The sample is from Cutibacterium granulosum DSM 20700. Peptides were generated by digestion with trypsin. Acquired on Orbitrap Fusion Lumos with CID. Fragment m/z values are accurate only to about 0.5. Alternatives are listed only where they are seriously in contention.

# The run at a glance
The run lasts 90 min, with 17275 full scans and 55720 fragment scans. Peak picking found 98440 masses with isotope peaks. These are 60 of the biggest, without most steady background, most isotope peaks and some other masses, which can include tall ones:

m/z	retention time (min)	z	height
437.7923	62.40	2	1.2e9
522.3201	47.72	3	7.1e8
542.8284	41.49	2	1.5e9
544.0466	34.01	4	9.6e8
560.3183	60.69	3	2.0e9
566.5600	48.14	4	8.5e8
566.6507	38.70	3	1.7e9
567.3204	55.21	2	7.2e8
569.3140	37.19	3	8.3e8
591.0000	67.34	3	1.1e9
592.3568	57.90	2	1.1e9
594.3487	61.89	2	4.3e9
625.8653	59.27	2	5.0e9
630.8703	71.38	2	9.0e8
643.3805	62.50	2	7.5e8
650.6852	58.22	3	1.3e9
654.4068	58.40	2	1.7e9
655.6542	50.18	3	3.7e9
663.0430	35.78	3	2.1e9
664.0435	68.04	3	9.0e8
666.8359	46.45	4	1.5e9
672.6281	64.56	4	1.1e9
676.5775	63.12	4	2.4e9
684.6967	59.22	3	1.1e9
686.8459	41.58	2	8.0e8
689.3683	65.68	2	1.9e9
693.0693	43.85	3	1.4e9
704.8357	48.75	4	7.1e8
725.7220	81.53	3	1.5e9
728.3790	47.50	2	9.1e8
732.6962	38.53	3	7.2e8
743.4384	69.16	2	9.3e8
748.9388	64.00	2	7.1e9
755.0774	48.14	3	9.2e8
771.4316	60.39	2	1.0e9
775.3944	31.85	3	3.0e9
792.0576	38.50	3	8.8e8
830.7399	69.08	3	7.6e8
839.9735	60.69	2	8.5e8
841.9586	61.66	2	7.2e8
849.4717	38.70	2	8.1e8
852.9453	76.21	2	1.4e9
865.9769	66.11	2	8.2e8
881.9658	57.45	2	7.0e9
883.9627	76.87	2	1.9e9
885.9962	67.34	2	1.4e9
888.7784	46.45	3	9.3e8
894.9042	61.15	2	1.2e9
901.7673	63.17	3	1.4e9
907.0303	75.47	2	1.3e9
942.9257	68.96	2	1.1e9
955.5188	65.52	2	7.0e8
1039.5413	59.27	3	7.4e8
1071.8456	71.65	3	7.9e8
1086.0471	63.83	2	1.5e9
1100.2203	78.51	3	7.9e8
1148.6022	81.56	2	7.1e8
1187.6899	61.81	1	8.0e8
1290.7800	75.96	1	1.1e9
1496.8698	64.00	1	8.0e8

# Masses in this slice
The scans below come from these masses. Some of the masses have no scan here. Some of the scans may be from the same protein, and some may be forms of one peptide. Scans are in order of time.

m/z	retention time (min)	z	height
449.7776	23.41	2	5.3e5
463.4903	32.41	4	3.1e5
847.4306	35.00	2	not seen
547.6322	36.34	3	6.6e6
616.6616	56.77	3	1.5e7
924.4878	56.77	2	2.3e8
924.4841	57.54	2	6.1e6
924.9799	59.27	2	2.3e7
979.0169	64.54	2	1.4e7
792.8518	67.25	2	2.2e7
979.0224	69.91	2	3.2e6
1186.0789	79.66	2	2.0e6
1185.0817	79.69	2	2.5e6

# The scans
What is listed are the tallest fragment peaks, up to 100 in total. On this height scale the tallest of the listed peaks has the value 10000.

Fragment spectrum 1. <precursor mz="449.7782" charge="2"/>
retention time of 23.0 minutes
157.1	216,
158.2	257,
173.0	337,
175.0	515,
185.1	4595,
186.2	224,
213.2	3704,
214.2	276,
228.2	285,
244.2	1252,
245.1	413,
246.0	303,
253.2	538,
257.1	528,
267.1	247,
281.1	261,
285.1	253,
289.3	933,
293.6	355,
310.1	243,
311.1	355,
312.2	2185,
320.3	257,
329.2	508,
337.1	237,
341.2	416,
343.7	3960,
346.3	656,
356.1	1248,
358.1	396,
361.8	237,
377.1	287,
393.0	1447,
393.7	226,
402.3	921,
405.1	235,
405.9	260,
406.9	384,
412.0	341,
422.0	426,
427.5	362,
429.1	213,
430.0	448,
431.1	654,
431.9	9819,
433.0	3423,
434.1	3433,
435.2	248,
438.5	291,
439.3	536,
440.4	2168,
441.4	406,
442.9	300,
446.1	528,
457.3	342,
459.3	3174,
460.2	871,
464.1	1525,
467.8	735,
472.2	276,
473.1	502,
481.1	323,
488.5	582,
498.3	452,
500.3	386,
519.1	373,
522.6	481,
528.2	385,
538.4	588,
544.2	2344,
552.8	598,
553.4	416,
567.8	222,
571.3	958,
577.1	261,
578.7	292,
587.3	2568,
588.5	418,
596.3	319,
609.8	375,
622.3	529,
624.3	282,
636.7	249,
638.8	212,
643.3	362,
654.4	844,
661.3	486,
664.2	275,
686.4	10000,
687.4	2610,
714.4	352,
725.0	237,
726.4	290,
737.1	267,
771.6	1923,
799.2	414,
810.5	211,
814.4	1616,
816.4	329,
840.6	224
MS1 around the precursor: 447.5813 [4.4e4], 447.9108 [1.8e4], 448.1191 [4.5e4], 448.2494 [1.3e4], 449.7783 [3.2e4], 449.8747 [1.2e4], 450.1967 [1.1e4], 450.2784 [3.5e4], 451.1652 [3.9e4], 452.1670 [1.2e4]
Best hit: VIVQGNLR [99%]
Labelled peaks: y3 at 402.3; y4 at 459.3; y5 at 587.3; y6 at 686.4; y6^2+ at 343.7; b2 at 213.2; b3 at 312.2; y1-H2O at 157.1; a2 at 185.1; y4 13C at 460.2; y5 13C at 588.5; y6 13C at 687.4

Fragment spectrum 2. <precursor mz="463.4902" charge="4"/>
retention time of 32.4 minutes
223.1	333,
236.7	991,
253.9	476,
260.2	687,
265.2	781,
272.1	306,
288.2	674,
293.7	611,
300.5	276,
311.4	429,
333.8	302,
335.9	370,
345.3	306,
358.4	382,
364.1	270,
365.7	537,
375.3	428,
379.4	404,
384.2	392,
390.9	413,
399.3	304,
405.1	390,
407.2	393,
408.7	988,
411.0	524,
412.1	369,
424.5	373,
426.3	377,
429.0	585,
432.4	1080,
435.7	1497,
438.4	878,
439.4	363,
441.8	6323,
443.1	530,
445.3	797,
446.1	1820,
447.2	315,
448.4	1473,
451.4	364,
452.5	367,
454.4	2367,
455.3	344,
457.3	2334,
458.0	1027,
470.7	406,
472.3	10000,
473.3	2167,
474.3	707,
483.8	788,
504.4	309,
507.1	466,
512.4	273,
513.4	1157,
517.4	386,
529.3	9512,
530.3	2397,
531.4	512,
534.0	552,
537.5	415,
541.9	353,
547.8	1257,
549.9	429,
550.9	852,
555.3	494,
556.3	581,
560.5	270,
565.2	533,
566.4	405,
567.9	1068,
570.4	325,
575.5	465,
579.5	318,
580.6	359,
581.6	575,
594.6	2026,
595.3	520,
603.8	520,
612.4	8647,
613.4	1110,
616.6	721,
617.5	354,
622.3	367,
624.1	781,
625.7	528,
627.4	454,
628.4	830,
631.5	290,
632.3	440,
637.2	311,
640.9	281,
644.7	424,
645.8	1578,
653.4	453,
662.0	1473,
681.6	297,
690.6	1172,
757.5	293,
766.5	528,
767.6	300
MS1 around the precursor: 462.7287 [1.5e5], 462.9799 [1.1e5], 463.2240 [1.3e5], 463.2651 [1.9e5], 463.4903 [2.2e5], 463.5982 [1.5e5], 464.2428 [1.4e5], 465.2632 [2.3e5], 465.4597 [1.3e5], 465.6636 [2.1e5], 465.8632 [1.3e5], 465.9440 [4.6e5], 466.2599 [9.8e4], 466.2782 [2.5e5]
Best hit: RTN(deam)HEIDVQEVGPSLR [85%] / R(cit)TNHEIDVQEVGPSLR [5%]
The site of the modification is ambiguous.
Labelled peaks for the first candidate: y2 at 288.2; y4 at 472.3; y4^2+ at 236.7; y5 at 529.3; y6 at 628.4; b9^2+ at 547.8; b10^2+ at 612.4; b10^3+ at 408.7; b11^2+ at 662.0; b11^3+ at 441.8; b12^2+ at 690.6; y4 13C at 473.3; y5 13C at 530.3

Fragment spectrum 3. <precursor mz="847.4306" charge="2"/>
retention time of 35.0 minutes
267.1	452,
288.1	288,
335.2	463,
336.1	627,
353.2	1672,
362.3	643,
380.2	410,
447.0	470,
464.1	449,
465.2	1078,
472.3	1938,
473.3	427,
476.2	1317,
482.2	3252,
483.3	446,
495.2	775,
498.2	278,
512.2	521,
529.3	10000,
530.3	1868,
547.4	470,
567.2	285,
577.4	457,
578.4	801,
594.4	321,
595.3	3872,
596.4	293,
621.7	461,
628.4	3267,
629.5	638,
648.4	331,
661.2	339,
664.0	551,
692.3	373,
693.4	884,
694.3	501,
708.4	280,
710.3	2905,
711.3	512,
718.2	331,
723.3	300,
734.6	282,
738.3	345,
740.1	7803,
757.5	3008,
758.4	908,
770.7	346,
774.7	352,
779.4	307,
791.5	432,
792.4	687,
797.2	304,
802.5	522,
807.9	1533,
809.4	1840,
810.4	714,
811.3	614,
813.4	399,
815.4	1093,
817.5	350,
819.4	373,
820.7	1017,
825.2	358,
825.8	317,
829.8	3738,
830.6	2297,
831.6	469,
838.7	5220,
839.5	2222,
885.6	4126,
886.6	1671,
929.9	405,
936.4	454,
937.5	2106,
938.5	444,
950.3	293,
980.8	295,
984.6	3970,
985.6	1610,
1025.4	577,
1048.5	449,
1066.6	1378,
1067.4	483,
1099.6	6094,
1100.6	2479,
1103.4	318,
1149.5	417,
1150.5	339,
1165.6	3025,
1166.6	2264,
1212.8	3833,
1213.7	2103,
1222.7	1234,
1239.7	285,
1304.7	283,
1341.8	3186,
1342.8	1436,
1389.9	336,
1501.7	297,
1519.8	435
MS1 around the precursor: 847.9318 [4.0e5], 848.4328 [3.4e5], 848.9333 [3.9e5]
Against scan 2, this peptide measures about 157.09 Da lighter. Shared peaks include that scan's y2, y4, y5 and y6.
Best hit: TNHEIDVQEVGPSLR [99%]
Labelled peaks: y2 at 288.1; y4 at 472.3; y5 at 529.3; y6 at 628.4; y7 at 757.5; y8 at 885.6; y9 at 984.6; y10 at 1099.6; y11 at 1212.8; y12 at 1341.8; y13^2+ at 740.1; b3 at 353.2; b4 at 482.2; b5 at 595.3; b6 at 710.3; b7 at 809.4; b8 at 937.5; b9 at 1066.6; b10 at 1165.6; b11 at 1222.7; b14 at 1519.8; b3-H2O at 335.2; b3-NH3 at 336.1; b4-H2O at 464.1; b4-NH3 at 465.2; b5-H2O at 577.4; b5-NH3 at 578.4; b6-H2O at 692.3; b6-NH3 at 693.4; b7-NH3 at 792.4; b9-H2O at 1048.5; b14-H2O at 1501.7; a5 at 567.2; precursor-H2O^2+ at 838.7; y4 13C at 473.3; b4 13C at 483.3; y5 13C at 530.3; b5 13C at 596.4; y6 13C at 629.5; b6-NH3 13C at 694.3; b6 13C at 711.3; y7 13C at 758.4; b7 13C at 810.4; y8 13C at 886.6; b8 13C at 938.5; y9 13C at 985.6; b9 13C at 1067.4; y10 13C at 1100.6; b10 13C at 1166.6; y11 13C at 1213.7; y12 13C at 1342.8

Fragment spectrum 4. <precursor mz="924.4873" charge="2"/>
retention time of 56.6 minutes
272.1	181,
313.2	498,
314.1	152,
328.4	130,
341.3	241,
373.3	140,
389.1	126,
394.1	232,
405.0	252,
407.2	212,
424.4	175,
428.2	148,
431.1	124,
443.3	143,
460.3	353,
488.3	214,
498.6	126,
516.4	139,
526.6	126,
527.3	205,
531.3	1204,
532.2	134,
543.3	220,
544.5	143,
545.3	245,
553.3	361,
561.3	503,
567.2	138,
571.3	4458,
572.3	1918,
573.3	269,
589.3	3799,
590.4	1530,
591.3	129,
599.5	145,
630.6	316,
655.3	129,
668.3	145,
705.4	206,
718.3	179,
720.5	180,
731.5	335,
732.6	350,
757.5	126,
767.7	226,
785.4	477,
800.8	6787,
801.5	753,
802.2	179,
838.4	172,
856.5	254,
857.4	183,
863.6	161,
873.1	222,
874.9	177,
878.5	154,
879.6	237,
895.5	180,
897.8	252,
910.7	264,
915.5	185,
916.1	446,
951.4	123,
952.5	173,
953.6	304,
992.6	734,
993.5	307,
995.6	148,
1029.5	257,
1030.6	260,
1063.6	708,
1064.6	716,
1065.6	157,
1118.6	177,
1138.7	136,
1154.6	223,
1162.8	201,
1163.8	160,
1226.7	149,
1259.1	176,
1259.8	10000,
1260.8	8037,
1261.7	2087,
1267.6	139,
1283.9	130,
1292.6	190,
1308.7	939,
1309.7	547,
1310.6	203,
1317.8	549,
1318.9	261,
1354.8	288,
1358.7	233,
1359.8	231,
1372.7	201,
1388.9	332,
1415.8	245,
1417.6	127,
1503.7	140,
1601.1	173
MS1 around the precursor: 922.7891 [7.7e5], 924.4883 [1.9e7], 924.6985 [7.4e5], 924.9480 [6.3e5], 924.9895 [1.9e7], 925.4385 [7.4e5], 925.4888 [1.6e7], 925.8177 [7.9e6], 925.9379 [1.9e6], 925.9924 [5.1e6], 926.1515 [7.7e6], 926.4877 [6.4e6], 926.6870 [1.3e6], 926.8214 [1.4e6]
Best hit: FTPSGVPVANFTVASTPR [99%]
Labelled peaks: y4 at 460.3; y5 at 531.3; y7 at 731.5; y9 at 992.6; y10 at 1063.6; y11 at 1162.8; y12 at 1259.8; y13 at 1358.7; y14 at 1415.8; y16^2+ at 800.8; b6 at 589.3; b8 at 785.4; b9 at 856.5; b13 at 1317.8; b14 at 1388.9; b6-H2O at 571.3; b10-NH3 at 953.6; a6 at 561.3; y5 13C at 532.2; b6-H2O 13C at 572.3; b6 13C at 590.4; y9 13C at 993.5; y11 13C at 1163.8; y12 13C at 1260.8; b13 13C at 1318.9; y13 13C at 1359.8

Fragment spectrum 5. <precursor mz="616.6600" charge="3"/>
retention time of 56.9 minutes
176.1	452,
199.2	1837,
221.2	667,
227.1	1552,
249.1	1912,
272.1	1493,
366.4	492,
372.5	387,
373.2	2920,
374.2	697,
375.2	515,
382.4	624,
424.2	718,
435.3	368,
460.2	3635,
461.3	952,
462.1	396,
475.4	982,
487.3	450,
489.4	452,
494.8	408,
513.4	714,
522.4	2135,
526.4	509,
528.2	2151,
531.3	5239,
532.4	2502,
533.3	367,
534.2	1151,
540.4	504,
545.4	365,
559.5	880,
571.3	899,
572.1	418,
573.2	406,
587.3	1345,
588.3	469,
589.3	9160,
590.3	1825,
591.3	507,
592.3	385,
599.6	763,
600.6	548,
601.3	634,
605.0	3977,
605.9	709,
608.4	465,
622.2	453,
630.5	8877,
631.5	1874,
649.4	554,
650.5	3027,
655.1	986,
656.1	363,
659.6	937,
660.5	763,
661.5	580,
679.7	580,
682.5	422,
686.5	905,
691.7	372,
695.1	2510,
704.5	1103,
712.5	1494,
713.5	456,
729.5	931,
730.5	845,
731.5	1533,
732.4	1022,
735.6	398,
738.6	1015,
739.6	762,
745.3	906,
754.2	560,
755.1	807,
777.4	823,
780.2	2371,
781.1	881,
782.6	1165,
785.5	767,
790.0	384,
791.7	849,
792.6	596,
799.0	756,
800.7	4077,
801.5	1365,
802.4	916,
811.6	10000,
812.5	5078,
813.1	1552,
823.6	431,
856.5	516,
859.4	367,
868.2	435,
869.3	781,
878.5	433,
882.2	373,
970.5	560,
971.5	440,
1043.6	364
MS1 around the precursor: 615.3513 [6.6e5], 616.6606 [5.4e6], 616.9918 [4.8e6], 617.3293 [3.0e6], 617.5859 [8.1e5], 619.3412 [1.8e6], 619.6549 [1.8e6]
The same neutral mass as scan 4, at another charge and at about the same time. Recurring here: that scan's b6, b8, b9, y4, y5, y7 and y16^2+.
Best hit: FTPSGVPVANFTVASTPR [99%]
Labelled peaks: y2 at 272.1; y3 at 373.2; y4 at 460.2; y5 at 531.3; y7 at 731.5; y8 at 878.5; y12^2+ at 630.5; y16^2+ at 800.7; b2 at 249.1; b6 at 589.3; b8 at 785.5; b9 at 856.5; b10 at 970.5; b11^2+ at 559.5; b13^2+ at 659.6; b14^2+ at 695.1; b15^2+ at 738.6; b6-H2O at 571.3; b13-H2O^2+ at 650.5; b15-H2O^2+ at 729.5; a2 at 221.2; y3 13C at 374.2; y4 13C at 461.3; b6-H2O 13C at 572.1; b6 13C at 590.3; b10 13C at 971.5

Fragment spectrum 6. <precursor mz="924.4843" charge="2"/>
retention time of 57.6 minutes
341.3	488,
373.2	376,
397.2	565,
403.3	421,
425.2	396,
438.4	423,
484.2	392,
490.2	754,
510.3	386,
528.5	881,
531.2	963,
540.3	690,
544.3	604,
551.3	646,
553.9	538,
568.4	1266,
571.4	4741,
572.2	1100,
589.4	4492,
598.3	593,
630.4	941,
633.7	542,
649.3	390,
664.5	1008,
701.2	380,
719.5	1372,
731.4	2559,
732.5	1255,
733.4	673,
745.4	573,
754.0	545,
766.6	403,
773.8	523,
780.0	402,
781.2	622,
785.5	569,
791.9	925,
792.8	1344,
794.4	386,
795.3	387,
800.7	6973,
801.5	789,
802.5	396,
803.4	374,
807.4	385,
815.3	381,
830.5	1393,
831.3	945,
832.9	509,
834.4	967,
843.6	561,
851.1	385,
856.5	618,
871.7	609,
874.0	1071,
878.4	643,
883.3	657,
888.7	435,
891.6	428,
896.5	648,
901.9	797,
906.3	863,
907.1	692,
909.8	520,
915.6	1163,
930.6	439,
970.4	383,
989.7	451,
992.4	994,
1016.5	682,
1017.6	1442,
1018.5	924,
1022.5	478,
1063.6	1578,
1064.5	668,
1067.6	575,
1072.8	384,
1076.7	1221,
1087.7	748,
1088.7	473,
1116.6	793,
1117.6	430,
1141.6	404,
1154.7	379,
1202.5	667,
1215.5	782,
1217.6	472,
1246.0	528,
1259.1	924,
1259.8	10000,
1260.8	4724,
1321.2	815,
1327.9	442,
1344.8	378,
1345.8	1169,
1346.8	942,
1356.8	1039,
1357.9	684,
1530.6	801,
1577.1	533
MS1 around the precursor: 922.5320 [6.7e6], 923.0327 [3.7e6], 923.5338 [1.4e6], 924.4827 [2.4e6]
The same neutral mass as scan 5, at another charge. The peaks in common include that scan's b8, b9, b10, y3, y5, y7, y8 and y16^2+.
Best hit: FTPSGVPVANFTVASTPR [99%]
Labelled peaks: y3 at 373.2; y5 at 531.2; y6 at 630.4; y7 at 731.4; y8 at 878.4; y9 at 992.4; y10 at 1063.6; y12 at 1259.8; y16^2+ at 800.7; b5 at 490.2; b6 at 589.4; b8 at 785.5; b9 at 856.5; b10 at 970.4; b6-H2O at 571.4; precursor-H2O^2+ at 915.6; b6-H2O 13C at 572.2; y7 13C at 732.5; y10 13C at 1064.5; y12 13C at 1260.8

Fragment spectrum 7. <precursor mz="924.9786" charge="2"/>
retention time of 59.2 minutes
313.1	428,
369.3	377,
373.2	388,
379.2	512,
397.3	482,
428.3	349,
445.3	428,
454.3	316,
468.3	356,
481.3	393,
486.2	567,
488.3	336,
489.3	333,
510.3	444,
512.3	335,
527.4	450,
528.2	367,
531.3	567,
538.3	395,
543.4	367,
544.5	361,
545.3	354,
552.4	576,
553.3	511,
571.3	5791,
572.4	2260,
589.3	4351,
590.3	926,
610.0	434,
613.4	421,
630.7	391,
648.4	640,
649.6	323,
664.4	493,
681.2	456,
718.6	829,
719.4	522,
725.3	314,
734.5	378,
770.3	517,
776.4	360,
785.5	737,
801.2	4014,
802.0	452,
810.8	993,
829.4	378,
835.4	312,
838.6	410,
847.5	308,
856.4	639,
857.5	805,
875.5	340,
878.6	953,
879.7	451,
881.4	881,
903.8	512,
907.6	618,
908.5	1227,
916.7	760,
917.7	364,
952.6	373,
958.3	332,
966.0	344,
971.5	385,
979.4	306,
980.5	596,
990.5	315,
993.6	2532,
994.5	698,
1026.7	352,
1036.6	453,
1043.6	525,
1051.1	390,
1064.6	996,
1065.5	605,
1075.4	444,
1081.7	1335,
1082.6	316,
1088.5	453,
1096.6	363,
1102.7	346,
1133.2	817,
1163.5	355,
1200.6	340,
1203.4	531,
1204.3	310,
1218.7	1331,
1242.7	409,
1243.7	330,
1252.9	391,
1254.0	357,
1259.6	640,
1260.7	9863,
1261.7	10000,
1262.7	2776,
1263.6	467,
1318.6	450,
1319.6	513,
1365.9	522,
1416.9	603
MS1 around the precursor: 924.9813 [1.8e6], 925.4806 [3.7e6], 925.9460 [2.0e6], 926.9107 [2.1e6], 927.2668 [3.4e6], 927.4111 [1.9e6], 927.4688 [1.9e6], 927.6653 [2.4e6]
Against scan 4, the neutral mass is about 0.98 Da heavier. The peaks in common include that scan's b6, b8, b9, y5 and y16^2+.
Best hit: FTPSGVPVAN(deam)FTVASTPR [85%] / none of these [15%]
Labelled peaks: y5 at 531.3; y8 at 878.6; y9 at 993.6; y10 at 1064.6; y12 at 1260.7; y16^2+ at 801.2; b6 at 589.3; b8 at 785.5; b9 at 856.4; b10 at 971.5; b13 at 1318.6; y6-NH3 at 613.4; y12-H2O at 1242.7; b6-H2O at 571.3; b9-H2O at 838.6; b6-H2O 13C at 572.4; b6 13C at 590.3; y8 13C at 879.7; y9 13C at 994.5; y10 13C at 1065.5

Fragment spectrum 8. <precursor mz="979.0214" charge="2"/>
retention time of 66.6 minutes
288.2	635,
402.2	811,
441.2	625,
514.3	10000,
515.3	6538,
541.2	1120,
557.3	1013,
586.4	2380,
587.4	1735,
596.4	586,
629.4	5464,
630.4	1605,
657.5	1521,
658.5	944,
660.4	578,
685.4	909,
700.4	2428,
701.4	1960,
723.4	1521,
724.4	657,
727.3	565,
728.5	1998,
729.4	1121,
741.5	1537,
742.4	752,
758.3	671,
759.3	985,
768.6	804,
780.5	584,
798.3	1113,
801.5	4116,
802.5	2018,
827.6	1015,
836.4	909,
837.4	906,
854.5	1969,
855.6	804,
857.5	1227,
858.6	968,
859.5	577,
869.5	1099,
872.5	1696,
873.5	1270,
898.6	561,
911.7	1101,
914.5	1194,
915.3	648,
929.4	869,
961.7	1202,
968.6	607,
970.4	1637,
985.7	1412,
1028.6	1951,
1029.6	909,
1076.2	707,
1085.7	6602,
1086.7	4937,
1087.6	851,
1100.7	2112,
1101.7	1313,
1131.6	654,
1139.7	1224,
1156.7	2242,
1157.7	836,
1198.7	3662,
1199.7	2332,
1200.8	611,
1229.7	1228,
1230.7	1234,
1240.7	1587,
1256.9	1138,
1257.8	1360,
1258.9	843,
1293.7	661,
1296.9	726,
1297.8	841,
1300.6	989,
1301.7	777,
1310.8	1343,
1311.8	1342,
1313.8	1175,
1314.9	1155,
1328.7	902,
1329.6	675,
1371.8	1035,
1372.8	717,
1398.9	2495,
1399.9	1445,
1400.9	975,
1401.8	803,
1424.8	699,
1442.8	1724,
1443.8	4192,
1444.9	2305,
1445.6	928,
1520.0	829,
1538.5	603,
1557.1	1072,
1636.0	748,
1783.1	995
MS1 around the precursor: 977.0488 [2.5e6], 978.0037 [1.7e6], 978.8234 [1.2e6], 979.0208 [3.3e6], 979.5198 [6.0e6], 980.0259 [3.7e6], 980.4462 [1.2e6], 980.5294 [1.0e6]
Best hit: AGETSITVIGNLTADPELR [99%]
Labelled peaks: y2 at 288.2; y4 at 514.3; y5 at 629.4; y6 at 700.4; y7 at 801.5; y8 at 914.5; y9 at 1028.6; y10 at 1085.7; y11 at 1198.7; y12 at 1297.8; y13 at 1398.9; b7 at 660.4; b9 at 872.5; b12 at 1156.7; b13 at 1257.8; b14 at 1328.7; b15 at 1443.8; b18 at 1783.1; b6-H2O at 541.2; b8-H2O at 741.5; b9-H2O at 854.5; b12-NH3 at 1139.7; b13-NH3 at 1240.7; b14-H2O at 1310.8; a13 at 1229.7; precursor-H2O^2+ at 970.4; y5 13C at 630.4; y7 13C at 802.5; b9-H2O 13C at 855.6; y9 13C at 1029.6; y10 13C at 1086.7; b12 13C at 1157.7; y11 13C at 1199.7; b13 13C at 1258.9; b14 13C at 1329.6; y13 13C at 1399.9; b15 13C at 1444.9

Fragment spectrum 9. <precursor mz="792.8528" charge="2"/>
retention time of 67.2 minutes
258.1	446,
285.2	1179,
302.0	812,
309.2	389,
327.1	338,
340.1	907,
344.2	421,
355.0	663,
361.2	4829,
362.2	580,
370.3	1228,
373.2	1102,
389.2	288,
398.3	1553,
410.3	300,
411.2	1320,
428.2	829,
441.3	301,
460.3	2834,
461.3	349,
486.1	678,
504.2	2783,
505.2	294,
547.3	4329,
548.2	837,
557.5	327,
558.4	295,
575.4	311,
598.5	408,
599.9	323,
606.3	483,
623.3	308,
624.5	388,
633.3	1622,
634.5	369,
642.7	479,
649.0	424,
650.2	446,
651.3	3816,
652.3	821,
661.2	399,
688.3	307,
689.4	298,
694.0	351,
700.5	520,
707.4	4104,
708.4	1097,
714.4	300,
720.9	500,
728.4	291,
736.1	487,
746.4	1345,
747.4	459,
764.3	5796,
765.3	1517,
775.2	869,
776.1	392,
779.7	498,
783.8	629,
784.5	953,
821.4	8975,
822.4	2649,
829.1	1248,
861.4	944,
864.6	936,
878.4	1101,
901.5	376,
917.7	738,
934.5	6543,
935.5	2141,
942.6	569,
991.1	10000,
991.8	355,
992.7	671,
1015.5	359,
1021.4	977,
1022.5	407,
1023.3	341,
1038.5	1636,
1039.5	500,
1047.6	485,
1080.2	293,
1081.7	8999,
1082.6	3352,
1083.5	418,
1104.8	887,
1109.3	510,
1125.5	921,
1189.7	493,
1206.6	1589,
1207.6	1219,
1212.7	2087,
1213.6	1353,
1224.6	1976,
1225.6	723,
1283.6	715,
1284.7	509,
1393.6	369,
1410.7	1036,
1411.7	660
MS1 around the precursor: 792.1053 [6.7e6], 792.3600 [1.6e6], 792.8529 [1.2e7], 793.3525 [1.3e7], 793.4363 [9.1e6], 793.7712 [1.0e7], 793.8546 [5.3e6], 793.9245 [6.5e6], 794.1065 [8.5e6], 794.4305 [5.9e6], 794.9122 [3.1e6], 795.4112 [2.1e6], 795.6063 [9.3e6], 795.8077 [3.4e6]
Best hit: DGEAMFLNC(cam)SVWR [99%]
Labelled peaks: y2 at 361.2; y3 at 460.3; y4 at 547.3; y5 at 707.4; y6 at 821.4; y6^2+ at 411.2; y7 at 934.5; y8 at 1081.7; y9 at 1212.7; y10 at 1283.6; b3 at 302.0; b4 at 373.2; b5 at 504.2; b6 at 651.3; b7 at 764.3; b8 at 878.4; b9 at 1038.5; b10 at 1125.5; b11 at 1224.6; b12 at 1410.7; y2-NH3 at 344.2; b3-NH3 at 285.2; b5-H2O at 486.1; b6-H2O at 633.3; b7-H2O at 746.4; b8-NH3 at 861.4; b9-NH3 at 1021.4; b11-H2O at 1206.6; b12-NH3 at 1393.6; a6 at 623.3; y2 13C at 362.2; y3 13C at 461.3; b5 13C at 505.2; y4 13C at 548.2; b6-H2O 13C at 634.5; b6 13C at 652.3; y5 13C at 708.4; b7-H2O 13C at 747.4; b7 13C at 765.3; y6 13C at 822.4; y7 13C at 935.5; b9-NH3 13C at 1022.5; b9 13C at 1039.5; y8 13C at 1082.6; b11-H2O 13C at 1207.6; y9 13C at 1213.6; b11 13C at 1225.6; y10 13C at 1284.7; b12 13C at 1411.7

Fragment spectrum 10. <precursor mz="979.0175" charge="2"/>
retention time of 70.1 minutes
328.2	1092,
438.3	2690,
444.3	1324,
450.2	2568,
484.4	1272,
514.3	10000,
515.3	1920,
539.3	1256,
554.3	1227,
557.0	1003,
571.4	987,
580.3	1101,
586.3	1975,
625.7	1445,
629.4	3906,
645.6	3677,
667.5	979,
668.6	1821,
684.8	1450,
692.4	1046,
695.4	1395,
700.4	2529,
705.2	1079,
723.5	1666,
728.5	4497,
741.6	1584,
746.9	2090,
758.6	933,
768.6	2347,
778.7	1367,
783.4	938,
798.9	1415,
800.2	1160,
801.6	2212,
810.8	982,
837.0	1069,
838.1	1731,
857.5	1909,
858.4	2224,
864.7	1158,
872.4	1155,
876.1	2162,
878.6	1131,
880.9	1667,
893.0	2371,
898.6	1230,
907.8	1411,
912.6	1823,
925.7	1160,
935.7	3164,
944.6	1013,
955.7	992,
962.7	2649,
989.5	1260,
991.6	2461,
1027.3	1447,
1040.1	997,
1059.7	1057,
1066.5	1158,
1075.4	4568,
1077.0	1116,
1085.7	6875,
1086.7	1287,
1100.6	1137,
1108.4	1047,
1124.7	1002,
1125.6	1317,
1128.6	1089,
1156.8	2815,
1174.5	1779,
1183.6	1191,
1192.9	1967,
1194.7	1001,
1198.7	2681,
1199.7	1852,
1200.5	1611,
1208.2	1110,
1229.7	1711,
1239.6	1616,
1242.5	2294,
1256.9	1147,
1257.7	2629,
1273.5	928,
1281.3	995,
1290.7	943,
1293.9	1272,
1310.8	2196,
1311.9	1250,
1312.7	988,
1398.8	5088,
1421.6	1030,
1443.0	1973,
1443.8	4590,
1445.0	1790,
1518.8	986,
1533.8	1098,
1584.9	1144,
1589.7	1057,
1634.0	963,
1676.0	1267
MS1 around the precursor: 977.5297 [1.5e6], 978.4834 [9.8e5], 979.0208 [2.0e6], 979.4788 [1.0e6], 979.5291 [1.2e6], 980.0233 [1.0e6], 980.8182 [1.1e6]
Same precursor as scan 8, but 4 min later. Recurring here: that scan's b15, y4, y5, y6, y7, y10, y11 and y13.
Best hit: AGETSITVIGNLTADPELR [90%]
Labelled peaks: y4 at 514.3; y5 at 629.4; y6 at 700.4; y7 at 801.6; y10 at 1085.7; y11 at 1198.7; y13 at 1398.8; b12 at 1156.8; b13 at 1257.7; b15 at 1443.8; b14-H2O at 1310.8; y4 13C at 515.3; y10 13C at 1086.7; y11 13C at 1199.7; b14-H2O 13C at 1311.9; b15 13C at 1445.0

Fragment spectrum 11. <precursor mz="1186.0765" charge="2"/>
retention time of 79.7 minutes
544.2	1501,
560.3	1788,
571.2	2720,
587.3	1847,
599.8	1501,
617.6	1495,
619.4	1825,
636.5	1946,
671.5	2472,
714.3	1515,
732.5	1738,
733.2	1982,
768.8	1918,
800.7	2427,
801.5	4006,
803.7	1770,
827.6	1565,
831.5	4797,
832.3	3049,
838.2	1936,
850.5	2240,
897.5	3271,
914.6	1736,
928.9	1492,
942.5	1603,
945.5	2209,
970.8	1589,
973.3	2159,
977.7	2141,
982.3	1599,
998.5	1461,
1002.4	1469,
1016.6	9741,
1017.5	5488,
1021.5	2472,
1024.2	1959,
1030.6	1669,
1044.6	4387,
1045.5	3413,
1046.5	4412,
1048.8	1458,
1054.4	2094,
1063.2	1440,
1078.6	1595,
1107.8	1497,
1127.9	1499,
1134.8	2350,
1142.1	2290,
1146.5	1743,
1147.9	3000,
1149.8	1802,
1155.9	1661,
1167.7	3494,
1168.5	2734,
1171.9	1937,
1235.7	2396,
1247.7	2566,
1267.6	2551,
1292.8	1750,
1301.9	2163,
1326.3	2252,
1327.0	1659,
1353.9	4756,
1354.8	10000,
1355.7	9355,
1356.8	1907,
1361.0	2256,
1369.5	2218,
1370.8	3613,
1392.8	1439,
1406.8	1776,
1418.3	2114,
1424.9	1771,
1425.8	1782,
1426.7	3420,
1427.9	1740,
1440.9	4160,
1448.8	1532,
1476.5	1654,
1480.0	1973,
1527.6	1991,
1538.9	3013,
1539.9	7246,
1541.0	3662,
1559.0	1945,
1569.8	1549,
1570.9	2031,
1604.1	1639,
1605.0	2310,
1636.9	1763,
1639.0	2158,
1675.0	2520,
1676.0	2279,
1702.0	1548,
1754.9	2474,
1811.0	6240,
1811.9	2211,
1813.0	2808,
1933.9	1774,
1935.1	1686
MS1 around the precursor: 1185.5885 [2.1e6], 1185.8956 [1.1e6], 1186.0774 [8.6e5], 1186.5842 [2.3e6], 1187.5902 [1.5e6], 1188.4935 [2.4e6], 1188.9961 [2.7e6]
Best hit: DPYALGDVN(deam)APLVMIEYADFR as its M+1 isotope [90%]
Labelled peaks: y5 at 671.5; y8 at 1044.6; y11 at 1353.9; y12 at 1424.9; y13 at 1539.9; y14 at 1639.0; y16 at 1811.0; b5 at 560.3; b7 at 732.5; b8 at 831.5; b15 at 1570.9; b18 at 1933.9; y12-H2O at 1406.8; b7-H2O at 714.3; b8 13C at 832.3; y8 13C at 1045.5; y12 13C at 1425.8; y13 13C at 1541.0; y16 13C at 1811.9; b18 13C at 1935.1

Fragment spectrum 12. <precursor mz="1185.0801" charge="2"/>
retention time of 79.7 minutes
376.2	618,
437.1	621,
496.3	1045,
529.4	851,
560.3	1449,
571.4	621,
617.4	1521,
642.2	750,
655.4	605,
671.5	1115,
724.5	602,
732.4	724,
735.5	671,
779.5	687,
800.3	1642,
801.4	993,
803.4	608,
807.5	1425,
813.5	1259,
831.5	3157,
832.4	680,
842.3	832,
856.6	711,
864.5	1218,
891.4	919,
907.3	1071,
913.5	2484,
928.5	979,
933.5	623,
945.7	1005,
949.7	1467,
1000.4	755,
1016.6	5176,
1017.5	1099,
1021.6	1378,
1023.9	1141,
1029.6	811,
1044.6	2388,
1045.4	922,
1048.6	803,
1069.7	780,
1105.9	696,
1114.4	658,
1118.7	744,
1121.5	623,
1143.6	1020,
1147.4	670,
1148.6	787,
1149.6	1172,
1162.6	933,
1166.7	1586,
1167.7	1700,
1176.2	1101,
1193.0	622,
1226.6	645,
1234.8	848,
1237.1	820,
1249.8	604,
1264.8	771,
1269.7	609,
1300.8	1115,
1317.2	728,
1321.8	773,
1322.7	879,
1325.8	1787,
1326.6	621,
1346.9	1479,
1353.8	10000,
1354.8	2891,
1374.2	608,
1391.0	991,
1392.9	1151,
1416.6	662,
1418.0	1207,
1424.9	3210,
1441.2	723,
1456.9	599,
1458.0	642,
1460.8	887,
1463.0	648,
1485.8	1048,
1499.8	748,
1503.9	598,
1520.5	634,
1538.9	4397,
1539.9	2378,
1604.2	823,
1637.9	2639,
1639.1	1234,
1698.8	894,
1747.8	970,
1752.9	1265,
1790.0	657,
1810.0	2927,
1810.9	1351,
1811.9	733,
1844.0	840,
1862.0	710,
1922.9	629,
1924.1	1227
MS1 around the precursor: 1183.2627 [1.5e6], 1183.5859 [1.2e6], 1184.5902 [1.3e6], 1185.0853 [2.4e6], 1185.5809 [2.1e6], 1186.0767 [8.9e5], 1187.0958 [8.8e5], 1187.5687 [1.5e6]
Best hit: DPYALGDVNAPLVMIEYADFR [99%]
Labelled peaks: y3 at 437.1; y5 at 671.5; y6 at 800.3; y7 at 913.5; y8 at 1044.6; y9 at 1143.6; y11 at 1353.8; y12 at 1424.9; y13 at 1538.9; y14 at 1637.9; y15 at 1752.9; y16 at 1810.0; y17 at 1922.9; b3 at 376.2; b5 at 560.3; b6 at 617.4; b7 at 732.4; b8 at 831.5; b9 at 945.7; b10 at 1016.6; b12 at 1226.6; b13 at 1325.8; b14 at 1456.9; b16 at 1698.8; b17 at 1862.0; b8-H2O at 813.5; b9-NH3 at 928.5; b17-H2O at 1844.0; a8 at 803.4; precursor-H2O^2+ at 1176.2; y6 13C at 801.4; b8 13C at 832.4; b10 13C at 1017.5; y11 13C at 1354.8; b14 13C at 1458.0; y13 13C at 1539.9; y14 13C at 1639.1; y16 13C at 1810.9

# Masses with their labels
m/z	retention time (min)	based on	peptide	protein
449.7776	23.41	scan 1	VIVQGNLR	Single-stranded DNA-binding protein (U1GLJ0)
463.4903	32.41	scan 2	RTN(deam)HEIDVQEVGPSLR (site uncertain)	Single-stranded DNA-binding protein (U1GLJ0)
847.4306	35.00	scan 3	TNHEIDVQEVGPSLR	Single-stranded DNA-binding protein (U1GLJ0)
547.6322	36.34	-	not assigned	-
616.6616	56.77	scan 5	FTPSGVPVANFTVASTPR	Single-stranded DNA-binding protein (U1GLJ0)
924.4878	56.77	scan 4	FTPSGVPVANFTVASTPR	Single-stranded DNA-binding protein (U1GLJ0)
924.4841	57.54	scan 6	FTPSGVPVANFTVASTPR	Single-stranded DNA-binding protein (U1GLJ0)
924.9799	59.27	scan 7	FTPSGVPVAN(deam)FTVASTPR	Single-stranded DNA-binding protein (U1GLJ0)
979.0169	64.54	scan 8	AGETSITVIGNLTADPELR	Single-stranded DNA-binding protein (U1GLJ0)
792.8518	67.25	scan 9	DGEAMFLNC(cam)SVWR	Single-stranded DNA-binding protein (U1GLJ0)
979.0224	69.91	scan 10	AGETSITVIGNLTADPELR	Single-stranded DNA-binding protein (U1GLJ0)
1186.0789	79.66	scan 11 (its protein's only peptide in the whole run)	DPYALGDVN(deam)APLVMIEYADFR as its M+1 isotope	DsbA-like thioredoxin domain-containing protein (U1FD11) (rests on one peptide)
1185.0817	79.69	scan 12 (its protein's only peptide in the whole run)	DPYALGDVNAPLVMIEYADFR	DsbA-like thioredoxin domain-containing protein (U1FD11) (rests on one peptide)

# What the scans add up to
- Scans 1, 2, 3, 4, 5, 6, 7, 8, 9 and 10: 6 peptides of Single-stranded DNA-binding protein (H641_02693, U1GLJ0). These scans cover residues 2-38, 49-61, 77-84 and 96-111 of its 187 residues.